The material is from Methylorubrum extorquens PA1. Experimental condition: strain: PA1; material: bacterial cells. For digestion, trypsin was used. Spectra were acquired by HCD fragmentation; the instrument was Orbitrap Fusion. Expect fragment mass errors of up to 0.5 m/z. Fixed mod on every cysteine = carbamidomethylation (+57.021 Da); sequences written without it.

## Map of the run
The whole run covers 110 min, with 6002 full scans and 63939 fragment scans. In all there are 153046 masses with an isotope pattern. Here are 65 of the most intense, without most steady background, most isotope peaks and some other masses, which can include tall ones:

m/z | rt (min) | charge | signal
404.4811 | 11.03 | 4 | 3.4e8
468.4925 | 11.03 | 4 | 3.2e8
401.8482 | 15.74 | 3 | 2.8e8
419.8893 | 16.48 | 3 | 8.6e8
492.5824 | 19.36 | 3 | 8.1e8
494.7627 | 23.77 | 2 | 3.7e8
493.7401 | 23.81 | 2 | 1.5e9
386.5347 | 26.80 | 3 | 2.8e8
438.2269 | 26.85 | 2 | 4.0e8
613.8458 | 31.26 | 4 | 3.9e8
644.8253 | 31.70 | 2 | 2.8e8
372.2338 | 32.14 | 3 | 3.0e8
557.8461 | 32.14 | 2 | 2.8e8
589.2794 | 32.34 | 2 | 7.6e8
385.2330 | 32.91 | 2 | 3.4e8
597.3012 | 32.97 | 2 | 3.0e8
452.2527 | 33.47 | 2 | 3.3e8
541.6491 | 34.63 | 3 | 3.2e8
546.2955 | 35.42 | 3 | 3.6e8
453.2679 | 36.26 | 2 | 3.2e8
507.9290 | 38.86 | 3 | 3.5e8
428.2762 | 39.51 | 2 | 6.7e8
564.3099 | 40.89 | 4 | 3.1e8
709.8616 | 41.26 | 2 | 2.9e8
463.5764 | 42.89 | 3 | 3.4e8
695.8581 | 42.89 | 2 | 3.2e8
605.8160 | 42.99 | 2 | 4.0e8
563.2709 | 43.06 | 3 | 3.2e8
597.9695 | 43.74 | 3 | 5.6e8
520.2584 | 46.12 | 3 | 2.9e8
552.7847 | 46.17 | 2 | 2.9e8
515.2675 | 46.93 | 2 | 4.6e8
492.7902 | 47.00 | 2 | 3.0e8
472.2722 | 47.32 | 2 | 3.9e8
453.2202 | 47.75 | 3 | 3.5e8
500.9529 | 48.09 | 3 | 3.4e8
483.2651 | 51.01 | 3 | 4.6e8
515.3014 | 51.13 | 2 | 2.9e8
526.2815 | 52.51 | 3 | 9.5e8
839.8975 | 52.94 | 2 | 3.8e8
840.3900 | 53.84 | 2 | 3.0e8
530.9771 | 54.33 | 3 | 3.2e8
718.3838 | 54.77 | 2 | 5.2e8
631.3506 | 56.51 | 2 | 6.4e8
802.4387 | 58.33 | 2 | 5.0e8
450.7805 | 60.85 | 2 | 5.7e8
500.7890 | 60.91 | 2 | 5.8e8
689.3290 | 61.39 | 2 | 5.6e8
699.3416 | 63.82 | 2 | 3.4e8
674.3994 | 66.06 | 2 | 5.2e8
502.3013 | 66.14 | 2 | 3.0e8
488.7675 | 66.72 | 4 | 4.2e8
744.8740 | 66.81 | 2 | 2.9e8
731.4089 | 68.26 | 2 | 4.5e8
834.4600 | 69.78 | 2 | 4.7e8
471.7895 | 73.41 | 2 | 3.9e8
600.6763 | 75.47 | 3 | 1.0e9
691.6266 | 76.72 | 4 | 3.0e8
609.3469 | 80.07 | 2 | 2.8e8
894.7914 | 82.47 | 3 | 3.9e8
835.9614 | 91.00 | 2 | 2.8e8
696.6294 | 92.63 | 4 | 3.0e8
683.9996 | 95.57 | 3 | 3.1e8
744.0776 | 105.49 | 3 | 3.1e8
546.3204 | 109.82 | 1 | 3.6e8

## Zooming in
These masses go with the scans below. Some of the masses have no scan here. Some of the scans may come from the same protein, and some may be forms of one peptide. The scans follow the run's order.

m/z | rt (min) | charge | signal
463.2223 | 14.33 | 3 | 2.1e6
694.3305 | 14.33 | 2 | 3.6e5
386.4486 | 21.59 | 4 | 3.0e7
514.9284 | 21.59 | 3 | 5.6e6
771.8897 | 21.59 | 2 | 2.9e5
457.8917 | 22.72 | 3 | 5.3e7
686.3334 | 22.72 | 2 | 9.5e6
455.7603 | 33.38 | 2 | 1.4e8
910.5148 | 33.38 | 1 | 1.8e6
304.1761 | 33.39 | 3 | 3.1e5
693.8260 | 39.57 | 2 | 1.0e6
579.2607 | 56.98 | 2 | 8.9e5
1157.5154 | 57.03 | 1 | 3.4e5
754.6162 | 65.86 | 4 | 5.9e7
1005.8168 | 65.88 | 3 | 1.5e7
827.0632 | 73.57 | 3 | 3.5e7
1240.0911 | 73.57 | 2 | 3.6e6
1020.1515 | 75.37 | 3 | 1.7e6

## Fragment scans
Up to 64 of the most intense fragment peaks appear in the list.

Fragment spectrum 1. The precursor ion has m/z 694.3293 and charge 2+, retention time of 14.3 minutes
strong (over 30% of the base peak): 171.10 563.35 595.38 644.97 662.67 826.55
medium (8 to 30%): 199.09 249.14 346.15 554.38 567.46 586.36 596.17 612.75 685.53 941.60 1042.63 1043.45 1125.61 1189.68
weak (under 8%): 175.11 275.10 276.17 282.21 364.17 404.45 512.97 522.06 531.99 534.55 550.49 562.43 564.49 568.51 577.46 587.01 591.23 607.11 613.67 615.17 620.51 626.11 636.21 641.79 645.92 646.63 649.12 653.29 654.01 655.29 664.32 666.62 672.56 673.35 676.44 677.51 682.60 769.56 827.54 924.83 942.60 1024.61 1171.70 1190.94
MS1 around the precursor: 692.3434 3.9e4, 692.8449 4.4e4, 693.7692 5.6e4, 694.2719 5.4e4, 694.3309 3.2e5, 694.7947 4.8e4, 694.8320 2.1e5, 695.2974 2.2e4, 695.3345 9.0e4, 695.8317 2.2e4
Likeliest peptide: VVM(ox)TDGSDYKTR
How sure: secure
Protein: 50S ribosomal protein L31 (rpmE, A0A1S1P7M3, Methylorubrum extorquens)
Interpreted peaks: 171.10 -> a2, 175.11 -> y1, 199.09 -> b2, 346.15 -> b3, 404.45 -> y3, 522.06 -> y9++, 550.49 -> y4-NH3, 562.43 -> b5, 567.46 -> y4, 568.51 -> y4 13C, 586.36 -> y10-H2O++, 595.38 -> y10++, 644.97 -> y11++, 682.60 -> y5, 685.53 -> p-H2O++, 769.56 -> y6, 826.55 -> y7, 827.54 -> y7 13C, 941.60 -> y8, 942.60 -> y8 13C, 1024.61 -> y9-H2O, 1042.63 -> y9, 1043.45 -> y9 13C, 1171.70 -> y10-H2O, 1189.68 -> y10

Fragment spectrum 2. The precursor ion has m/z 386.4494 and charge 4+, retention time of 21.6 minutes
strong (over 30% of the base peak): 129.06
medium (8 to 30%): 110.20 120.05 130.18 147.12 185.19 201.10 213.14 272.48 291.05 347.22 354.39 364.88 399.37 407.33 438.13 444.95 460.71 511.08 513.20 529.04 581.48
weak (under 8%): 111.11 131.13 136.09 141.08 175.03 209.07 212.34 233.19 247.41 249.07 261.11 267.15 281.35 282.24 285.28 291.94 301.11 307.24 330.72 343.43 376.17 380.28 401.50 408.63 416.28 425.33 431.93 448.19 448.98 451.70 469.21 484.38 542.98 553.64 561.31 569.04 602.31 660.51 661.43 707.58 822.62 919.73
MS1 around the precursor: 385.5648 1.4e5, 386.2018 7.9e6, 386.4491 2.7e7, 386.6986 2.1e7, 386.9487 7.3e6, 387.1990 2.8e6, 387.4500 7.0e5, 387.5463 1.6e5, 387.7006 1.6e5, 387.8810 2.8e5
Likeliest peptide: AKGTEHPDYHFIK
How sure: secure
Protein: 50S ribosomal protein L31 (rpmE, A0A1S1P7M3, Methylorubrum extorquens)
Interpreted peaks: 110.20 -> immonium H, 120.05 -> immonium F, 129.06 -> y1-H2O or b3++, 136.09 -> immonium Y, 147.12 -> y1, 354.39 -> y5++, 407.33 -> y3, 469.21 -> b5-H2O, 529.04 -> y8++, 707.58 -> y5

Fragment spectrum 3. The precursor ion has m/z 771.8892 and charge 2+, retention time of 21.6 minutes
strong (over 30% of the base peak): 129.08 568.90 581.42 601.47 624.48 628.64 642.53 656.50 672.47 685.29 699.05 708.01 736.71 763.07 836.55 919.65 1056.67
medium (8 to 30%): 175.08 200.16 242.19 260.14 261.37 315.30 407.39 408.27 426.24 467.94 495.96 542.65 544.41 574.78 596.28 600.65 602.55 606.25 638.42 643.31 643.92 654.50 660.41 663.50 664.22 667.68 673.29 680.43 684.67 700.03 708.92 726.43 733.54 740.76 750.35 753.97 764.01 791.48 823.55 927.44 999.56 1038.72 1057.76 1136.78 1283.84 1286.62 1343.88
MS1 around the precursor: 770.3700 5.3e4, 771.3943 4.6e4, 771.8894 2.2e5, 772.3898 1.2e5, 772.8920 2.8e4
Likeliest peptide: AKGTEHPDYHFIK
How sure: secure
Protein: 50S ribosomal protein L31 (rpmE, A0A1S1P7M3, Methylorubrum extorquens)
Interpreted peaks: 200.16 -> b2, 407.39 -> y3, 544.41 -> y4, 568.90 -> b10++, 624.48 -> b6, 642.53 -> b11++, 643.92 -> y10++, 672.47 -> y11++, 699.05 -> b12++, 736.71 -> y12++, 763.07 -> p-H2O++, 836.55 -> b8, 919.65 -> y7, 999.56 -> b9, 1038.72 -> y8-H2O, 1056.67 -> y8, 1057.76 -> y8 13C, 1136.78 -> b10, 1283.84 -> b11, 1343.88 -> y11

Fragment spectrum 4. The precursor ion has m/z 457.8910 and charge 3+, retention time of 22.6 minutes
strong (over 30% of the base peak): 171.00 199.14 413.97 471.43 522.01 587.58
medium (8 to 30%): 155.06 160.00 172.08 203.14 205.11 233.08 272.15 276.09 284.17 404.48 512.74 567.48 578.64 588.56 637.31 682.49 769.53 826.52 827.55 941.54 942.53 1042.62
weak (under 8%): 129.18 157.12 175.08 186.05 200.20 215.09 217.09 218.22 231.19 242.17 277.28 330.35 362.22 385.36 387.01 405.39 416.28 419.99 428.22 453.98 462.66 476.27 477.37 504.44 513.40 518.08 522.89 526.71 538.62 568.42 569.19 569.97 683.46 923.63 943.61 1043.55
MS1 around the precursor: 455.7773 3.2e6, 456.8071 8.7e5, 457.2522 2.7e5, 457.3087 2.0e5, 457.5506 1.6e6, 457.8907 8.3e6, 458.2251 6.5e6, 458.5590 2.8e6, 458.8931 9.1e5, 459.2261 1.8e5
Against scan 1, this peptide measures about 15.99 Da lighter. The peaks in common include that scan's y3, y4, y5, y6, y7, y8, y9 and y9++. Moved by the same mass, divided by the ion's charge: that scan's b3 to 330.35, y10++ to 587.58.
Likeliest peptide: VVMTDGSDYKTR
How sure: secure
Protein: 50S ribosomal protein L31 (rpmE, A0A1S1P7M3, Methylorubrum extorquens)
Interpreted peaks: 199.14 -> b2, 330.35 -> b3, 385.36 -> y6++, 404.48 -> y3, 405.39 -> y3 13C, 413.97 -> y7++, 471.43 -> y8++, 522.01 -> y9++, 567.48 -> y4, 568.42 -> y4 13C, 587.58 -> y10++, 682.49 -> y5, 683.46 -> y5 13C, 769.53 -> y6, 826.52 -> y7, 827.55 -> y7 13C, 941.54 -> y8, 942.53 -> y8 13C, 1042.62 -> y9, 1043.55 -> y9 13C

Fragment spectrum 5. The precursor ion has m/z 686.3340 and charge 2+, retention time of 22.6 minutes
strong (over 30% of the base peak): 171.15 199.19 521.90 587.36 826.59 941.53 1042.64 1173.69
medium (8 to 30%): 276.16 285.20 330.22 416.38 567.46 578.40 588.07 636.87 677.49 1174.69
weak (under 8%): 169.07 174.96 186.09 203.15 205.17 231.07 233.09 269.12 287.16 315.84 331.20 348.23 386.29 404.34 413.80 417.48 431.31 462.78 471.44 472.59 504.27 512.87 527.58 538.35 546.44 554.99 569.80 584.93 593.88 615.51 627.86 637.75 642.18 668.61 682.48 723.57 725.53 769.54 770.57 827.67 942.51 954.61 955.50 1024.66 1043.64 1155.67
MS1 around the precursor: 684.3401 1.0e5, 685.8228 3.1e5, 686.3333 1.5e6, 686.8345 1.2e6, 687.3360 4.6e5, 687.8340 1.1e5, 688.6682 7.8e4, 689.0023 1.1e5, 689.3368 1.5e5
The same neutral mass as scan 4, in a different charge state and at about the same time. Recurring here: that scan's y6, y7, y7++, y8, y8++, y9, y9++ and y10++.
Likeliest peptide: VVMTDGSDYKTR
How sure: secure
Protein: 50S ribosomal protein L31 (rpmE, A0A1S1P7M3, Methylorubrum extorquens)
Interpreted peaks: 171.15 -> a2, 199.19 -> b2, 276.16 -> y2, 330.22 -> b3, 386.29 -> y3-H2O, 404.34 -> y3, 413.80 -> y7++, 431.31 -> b4, 471.44 -> y8++, 521.90 -> y9++, 546.44 -> b5, 567.46 -> y4, 578.40 -> y10-H2O++, 587.36 -> y10++, 636.87 -> y11++, 677.49 -> p-H2O++, 682.48 -> y5, 769.54 -> y6, 770.57 -> y6 13C, 826.59 -> y7, 827.67 -> y7 13C, 941.53 -> y8, 942.51 -> y8 13C, 1024.66 -> y9-H2O, 1042.64 -> y9, 1043.64 -> y9 13C, 1155.67 -> y10-H2O, 1173.69 -> y10, 1174.69 -> y10 13C

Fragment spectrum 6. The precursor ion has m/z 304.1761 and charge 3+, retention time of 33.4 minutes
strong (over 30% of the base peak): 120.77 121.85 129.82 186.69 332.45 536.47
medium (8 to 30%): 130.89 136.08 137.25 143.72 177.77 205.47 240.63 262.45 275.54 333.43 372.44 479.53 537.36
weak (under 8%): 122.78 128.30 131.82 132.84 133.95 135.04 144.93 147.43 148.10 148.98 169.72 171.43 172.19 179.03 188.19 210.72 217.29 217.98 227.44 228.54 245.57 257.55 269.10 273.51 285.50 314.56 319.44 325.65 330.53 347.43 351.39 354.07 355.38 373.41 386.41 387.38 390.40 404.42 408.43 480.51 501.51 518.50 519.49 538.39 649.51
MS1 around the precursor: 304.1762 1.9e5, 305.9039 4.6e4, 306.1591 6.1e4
Likeliest peptide: FGGLGFGKK
How sure: secure
Protein: 50S ribosomal protein L31 (rpmE, A0A1S1P7M3, Methylorubrum extorquens)
Interpreted peaks: 147.43 -> y1, 205.47 -> b2, 240.63 -> y4++, 262.45 -> b3, 275.54 -> y2, 332.45 -> y3, 479.53 -> y4, 480.51 -> y4 13C, 536.47 -> y5, 537.36 -> y5 13C

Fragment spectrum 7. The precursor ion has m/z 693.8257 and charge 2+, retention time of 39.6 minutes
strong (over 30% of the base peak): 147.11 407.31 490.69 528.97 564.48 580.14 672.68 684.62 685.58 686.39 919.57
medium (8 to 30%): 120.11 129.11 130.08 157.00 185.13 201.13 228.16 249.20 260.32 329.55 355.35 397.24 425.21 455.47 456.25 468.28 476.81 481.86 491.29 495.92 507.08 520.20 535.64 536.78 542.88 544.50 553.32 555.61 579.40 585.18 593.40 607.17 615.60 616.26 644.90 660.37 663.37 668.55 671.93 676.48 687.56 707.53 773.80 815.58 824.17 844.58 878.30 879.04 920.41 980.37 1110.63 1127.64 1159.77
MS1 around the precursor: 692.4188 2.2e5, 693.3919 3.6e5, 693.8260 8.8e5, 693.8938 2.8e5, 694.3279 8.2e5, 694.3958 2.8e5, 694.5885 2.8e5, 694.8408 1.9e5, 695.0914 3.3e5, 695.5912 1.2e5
Relative to scan 3, this peptide measures about 156.13 Da lighter. The peaks in common include scan 3's y3, y4 and y7. Shifted by that mass, divided by the ion's charge: that scan's b6 to 468.28 (b4 here), b10 to 980.37 (b8 here), b10++ to 490.69 (b8++ here), b11 to 1127.64 (b9 here), b11++ to 564.48 (b9++ here).
Likeliest peptide: (carb)-GTEHPDYHFIK
How sure: favoured
Protein: 50S ribosomal protein L31 (rpmE, A0A1S1P7M3, Methylorubrum extorquens), if the peptide is right
Interpreted peaks: 120.11 -> immonium F, 129.11 -> y1-H2O, 147.11 -> y1, 260.32 -> y2, 407.31 -> y3, 468.28 -> b4, 490.69 -> b8++, 528.97 -> y8++, 544.50 -> y4, 564.48 -> b9++, 593.40 -> y9++, 684.62 -> p-H2O++, 707.53 -> y5, 919.57 -> y7, 920.41 -> y7 13C, 980.37 -> b8, 1127.64 -> b9

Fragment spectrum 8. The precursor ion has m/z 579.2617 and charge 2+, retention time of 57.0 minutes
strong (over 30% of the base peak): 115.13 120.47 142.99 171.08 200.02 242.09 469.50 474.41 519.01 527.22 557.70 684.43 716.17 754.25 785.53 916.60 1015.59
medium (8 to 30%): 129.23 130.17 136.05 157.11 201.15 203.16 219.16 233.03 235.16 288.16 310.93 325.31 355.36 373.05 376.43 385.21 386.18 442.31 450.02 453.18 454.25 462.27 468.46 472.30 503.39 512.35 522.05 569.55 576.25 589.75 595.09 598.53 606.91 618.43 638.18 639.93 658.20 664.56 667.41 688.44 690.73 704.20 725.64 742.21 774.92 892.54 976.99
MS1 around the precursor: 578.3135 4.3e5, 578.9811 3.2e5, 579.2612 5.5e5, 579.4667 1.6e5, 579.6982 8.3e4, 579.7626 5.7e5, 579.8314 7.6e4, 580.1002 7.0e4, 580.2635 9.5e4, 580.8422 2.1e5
Likeliest peptide: (carb)-VVMTDGSDYK
How sure: probable
Protein: 50S ribosomal protein L31 (rpmE, A0A1S1P7M3, Methylorubrum extorquens)
Interpreted peaks: 115.13 -> a1, 129.23 -> y1-H2O, 136.05 -> immonium Y, 142.99 -> b1, 242.09 -> b2, 355.36 -> b3-H2O, 474.41 -> b4, 512.35 -> y4, 569.55 -> y5, 667.41 -> y6-NH3, 684.43 -> y6, 785.53 -> y7, 916.60 -> y8, 1015.59 -> y9

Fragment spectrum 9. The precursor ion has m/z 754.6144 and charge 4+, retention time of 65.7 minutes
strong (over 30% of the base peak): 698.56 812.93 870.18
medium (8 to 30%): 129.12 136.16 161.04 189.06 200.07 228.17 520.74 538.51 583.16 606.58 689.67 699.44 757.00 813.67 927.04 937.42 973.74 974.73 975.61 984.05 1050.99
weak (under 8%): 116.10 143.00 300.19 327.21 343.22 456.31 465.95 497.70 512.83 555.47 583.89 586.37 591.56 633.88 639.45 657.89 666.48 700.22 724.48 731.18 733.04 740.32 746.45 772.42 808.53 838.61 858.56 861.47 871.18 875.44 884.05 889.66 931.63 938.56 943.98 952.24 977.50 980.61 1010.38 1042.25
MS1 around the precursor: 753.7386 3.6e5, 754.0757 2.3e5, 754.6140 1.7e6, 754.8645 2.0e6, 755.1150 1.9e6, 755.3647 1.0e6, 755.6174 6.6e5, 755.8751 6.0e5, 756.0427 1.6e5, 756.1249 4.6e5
Likeliest peptide: STYGKEGDVLNLDIDPSTHPAWTGGEQK
How sure: probable
Protein: 50S ribosomal protein L31 (rpmE, A0A1S1P7M3, Methylorubrum extorquens)
Interpreted peaks: 129.12 -> y1-H2O, 136.16 -> immonium Y, 189.06 -> b2, 583.16 -> b11++, 606.58 -> y11++, 639.45 -> b12++, 666.48 -> b6, 698.56 -> y13++, 838.61 -> b8, 858.56 -> y8-H2O, 870.18 -> y16++, 937.42 -> b9, 938.56 -> b9 13C, 973.74 -> y9, 974.73 -> y18-H2O++

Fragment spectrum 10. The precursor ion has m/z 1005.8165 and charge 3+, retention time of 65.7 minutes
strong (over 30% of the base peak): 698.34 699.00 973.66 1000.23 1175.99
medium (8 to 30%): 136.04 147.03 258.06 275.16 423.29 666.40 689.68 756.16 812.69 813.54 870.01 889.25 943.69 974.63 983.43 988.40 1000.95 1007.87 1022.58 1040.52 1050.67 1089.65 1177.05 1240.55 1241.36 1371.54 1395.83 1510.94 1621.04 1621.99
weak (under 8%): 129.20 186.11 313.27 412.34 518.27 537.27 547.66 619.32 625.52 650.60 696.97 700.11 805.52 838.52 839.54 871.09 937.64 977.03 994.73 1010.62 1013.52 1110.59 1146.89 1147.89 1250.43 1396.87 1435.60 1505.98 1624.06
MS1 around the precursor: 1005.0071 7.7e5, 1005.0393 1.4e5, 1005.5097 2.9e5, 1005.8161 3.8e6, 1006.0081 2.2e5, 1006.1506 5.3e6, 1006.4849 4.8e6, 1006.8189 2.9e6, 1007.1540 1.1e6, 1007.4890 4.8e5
The same neutral mass as scan 9, at another charge and at about the same time. The peaks in common include that scan's b6, b8, b9, y9 and y13++.
Likeliest peptide: STYGKEGDVLNLDIDPSTHPAWTGGEQK
How sure: secure
Protein: 50S ribosomal protein L31 (rpmE, A0A1S1P7M3, Methylorubrum extorquens)
Interpreted peaks: 129.20 -> y1-H2O, 136.04 -> immonium Y, 147.03 -> y1, 275.16 -> y2, 518.27 -> y5, 537.27 -> b5, 619.32 -> y6, 666.40 -> b6, 696.97 -> b13++, 698.34 -> y13++, 756.16 -> y14++, 805.52 -> y7, 812.69 -> y15++, 838.52 -> b8, 870.01 -> y16++ or y24+++, 889.25 -> y25+++, 937.64 -> b9, 973.66 -> y9, 974.63 -> y9 13C, 977.03 -> y27+++, 983.43 -> y18++, 1000.23 -> p-H2O+++, 1050.67 -> b10, 1089.65 -> y20++, 1110.59 -> y10, 1175.99 -> y22++, 1240.55 -> y23++, 1371.54 -> b26++, 1395.83 -> y13, 1396.87 -> y13 13C, 1435.60 -> b27++, 1505.98 -> b14, 1510.94 -> y14, 1621.04 -> b15, 1621.99 -> b15 13C, 1624.06 -> y15

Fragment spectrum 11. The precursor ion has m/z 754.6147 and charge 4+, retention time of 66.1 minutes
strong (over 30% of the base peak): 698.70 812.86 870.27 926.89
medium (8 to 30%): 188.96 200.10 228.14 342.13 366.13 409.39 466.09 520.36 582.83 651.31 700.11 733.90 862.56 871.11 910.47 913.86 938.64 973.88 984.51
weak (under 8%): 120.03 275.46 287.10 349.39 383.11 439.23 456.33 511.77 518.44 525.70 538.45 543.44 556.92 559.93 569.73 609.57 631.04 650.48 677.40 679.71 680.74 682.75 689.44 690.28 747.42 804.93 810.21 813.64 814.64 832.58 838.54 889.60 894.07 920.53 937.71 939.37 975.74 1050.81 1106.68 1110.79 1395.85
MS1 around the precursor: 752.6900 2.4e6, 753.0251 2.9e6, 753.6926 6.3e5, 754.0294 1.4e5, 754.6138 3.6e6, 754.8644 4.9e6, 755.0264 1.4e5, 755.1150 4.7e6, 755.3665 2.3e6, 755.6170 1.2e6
The same precursor as scan 9 and at about the same time. The peaks in common include that scan's b2, b8, b11++, y13++ and y16++.
Likeliest peptide: STYGKEGDVLNLDIDPSTHPAWTGGEQK
How sure: secure
Protein: 50S ribosomal protein L31 (rpmE, A0A1S1P7M3, Methylorubrum extorquens)
Interpreted peaks: 188.96 -> b2, 409.39 -> b4, 518.44 -> y5, 520.36 -> b5-NH3, 582.83 -> b11++, 698.70 -> y13++, 812.86 -> y15++, 838.54 -> b8, 870.27 -> y16++, 894.07 -> b17-H2O++, 920.53 -> b9-NH3, 926.89 -> y17++, 1395.85 -> y13

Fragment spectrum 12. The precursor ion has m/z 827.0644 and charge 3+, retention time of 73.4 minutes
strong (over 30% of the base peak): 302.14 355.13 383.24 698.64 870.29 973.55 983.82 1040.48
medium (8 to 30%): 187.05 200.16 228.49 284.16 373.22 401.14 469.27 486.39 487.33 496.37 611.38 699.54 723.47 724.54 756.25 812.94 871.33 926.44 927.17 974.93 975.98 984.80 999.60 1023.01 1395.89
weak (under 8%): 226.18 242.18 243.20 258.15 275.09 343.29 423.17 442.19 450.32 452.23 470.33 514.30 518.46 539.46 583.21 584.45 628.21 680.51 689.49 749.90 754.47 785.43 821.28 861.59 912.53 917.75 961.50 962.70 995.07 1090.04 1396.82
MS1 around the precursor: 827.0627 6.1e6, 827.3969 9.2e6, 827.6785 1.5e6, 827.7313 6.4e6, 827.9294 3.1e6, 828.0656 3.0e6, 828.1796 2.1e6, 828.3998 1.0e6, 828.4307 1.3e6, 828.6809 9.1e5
Relative to scan 10, this peptide measures about 536.26 Da lighter. Recurring here: scan 10's y2, y5, y9, y13, y13++, y14++ and y18++. Moved by the same mass: that scan's b8 to 302.14 (b3 here), b9 to 401.14 (b4 here), b10 to 514.30 (b5 here).
Likeliest peptide: EGDVLNLDIDPSTHPAWTGGEQK
How sure: secure
Protein: 50S ribosomal protein L31 (rpmE, A0A1S1P7M3, Methylorubrum extorquens)
Interpreted peaks: 187.05 -> b2, 258.15 -> y2-NH3, 275.09 -> y2, 284.16 -> b3-H2O, 302.14 -> b3, 373.22 -> a4, 383.24 -> b4-H2O, 401.14 -> b4, 486.39 -> a5, 487.33 -> y9++, 496.37 -> b5-H2O, 514.30 -> b5, 518.46 -> y5, 611.38 -> b6-NH3, 628.21 -> b6, 689.49 -> y13-H2O++, 698.64 -> y13++, 723.47 -> b7-H2O, 724.54 -> b7-NH3, 756.25 -> y14++, 821.28 -> p-H2O+++, 870.29 -> y16++, 926.44 -> y17++, 973.55 -> y9, 983.82 -> y18++, 1040.48 -> y19++, 1395.89 -> y13, 1396.82 -> y13 13C

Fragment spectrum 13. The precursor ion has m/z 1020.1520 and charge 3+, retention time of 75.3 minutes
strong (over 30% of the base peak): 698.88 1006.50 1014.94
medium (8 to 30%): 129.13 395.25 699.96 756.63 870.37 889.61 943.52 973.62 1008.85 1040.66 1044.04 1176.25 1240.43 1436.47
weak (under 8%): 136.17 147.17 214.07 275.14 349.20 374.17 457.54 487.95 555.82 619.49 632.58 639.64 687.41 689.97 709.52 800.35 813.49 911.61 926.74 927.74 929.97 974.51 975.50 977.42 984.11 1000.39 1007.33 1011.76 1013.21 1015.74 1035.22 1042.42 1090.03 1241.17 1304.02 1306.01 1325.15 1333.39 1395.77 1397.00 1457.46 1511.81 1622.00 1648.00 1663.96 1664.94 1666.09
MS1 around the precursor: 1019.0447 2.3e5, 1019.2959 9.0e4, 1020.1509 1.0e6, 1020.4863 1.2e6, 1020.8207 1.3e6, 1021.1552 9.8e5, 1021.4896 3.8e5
Likeliest peptide: (carb)-STYGKEGDVLNLDIDPSTHPAWTGGEQK
How sure: uncertain
Protein: 50S ribosomal protein L31 (rpmE, A0A1S1P7M3, Methylorubrum extorquens), if the peptide is right
Interpreted peaks: 129.13 -> y1-H2O, 136.17 -> immonium Y, 147.17 -> y1, 214.07 -> b2-H2O, 275.14 -> y2, 395.25 -> b3, 555.82 -> y10++, 619.49 -> y6, 709.52 -> b6, 870.37 -> y16++, 926.74 -> y17++, 943.52 -> y26+++, 973.62 -> y9, 974.51 -> y9 13C, 1240.43 -> y23++, 1395.77 -> y13, 1663.96 -> b15, 1664.94 -> b15 13C

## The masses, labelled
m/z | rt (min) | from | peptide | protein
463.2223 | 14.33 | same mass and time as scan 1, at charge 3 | VVM(ox)TDGSDYKTR | rpmE
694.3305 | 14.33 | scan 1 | VVM(ox)TDGSDYKTR | rpmE
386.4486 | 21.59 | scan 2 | AKGTEHPDYHFIK | rpmE
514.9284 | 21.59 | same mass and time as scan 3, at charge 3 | AKGTEHPDYHFIK | rpmE
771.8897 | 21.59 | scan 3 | AKGTEHPDYHFIK | rpmE
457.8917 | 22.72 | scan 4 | VVMTDGSDYKTR | rpmE
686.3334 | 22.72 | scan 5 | VVMTDGSDYKTR | rpmE
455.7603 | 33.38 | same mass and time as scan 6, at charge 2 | FGGLGFGKK | rpmE
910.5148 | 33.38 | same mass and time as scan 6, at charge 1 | FGGLGFGKK | rpmE
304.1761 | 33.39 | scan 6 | FGGLGFGKK | rpmE
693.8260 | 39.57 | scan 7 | (carb)-GTEHPDYHFIK (uncertain) | rpmE, if the peptide is right
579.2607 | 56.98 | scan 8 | (carb)-VVMTDGSDYK | rpmE
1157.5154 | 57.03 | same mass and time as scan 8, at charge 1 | (carb)-VVMTDGSDYK | rpmE
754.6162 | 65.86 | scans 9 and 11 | STYGKEGDVLNLDIDPSTHPAWTGGEQK | rpmE
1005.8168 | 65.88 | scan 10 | STYGKEGDVLNLDIDPSTHPAWTGGEQK | rpmE
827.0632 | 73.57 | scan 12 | EGDVLNLDIDPSTHPAWTGGEQK | rpmE
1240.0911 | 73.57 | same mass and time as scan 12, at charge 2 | EGDVLNLDIDPSTHPAWTGGEQK | rpmE
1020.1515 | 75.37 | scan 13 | (carb)-STYGKEGDVLNLDIDPSTHPAWTGGEQK (only a guess) | rpmE, if the peptide is right

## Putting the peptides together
- Scans 1, 2, 3, 4, 5, 6, 8, 9, 10, 11 and 12: 6 peptides of 50S ribosomal protein L31 (rpmE, A0A1S1P7M3, Methylorubrum extorquens). These scans cover residues 9-61 and 76-84 of its 84 residues. Scans 7 and 13 may belong here too.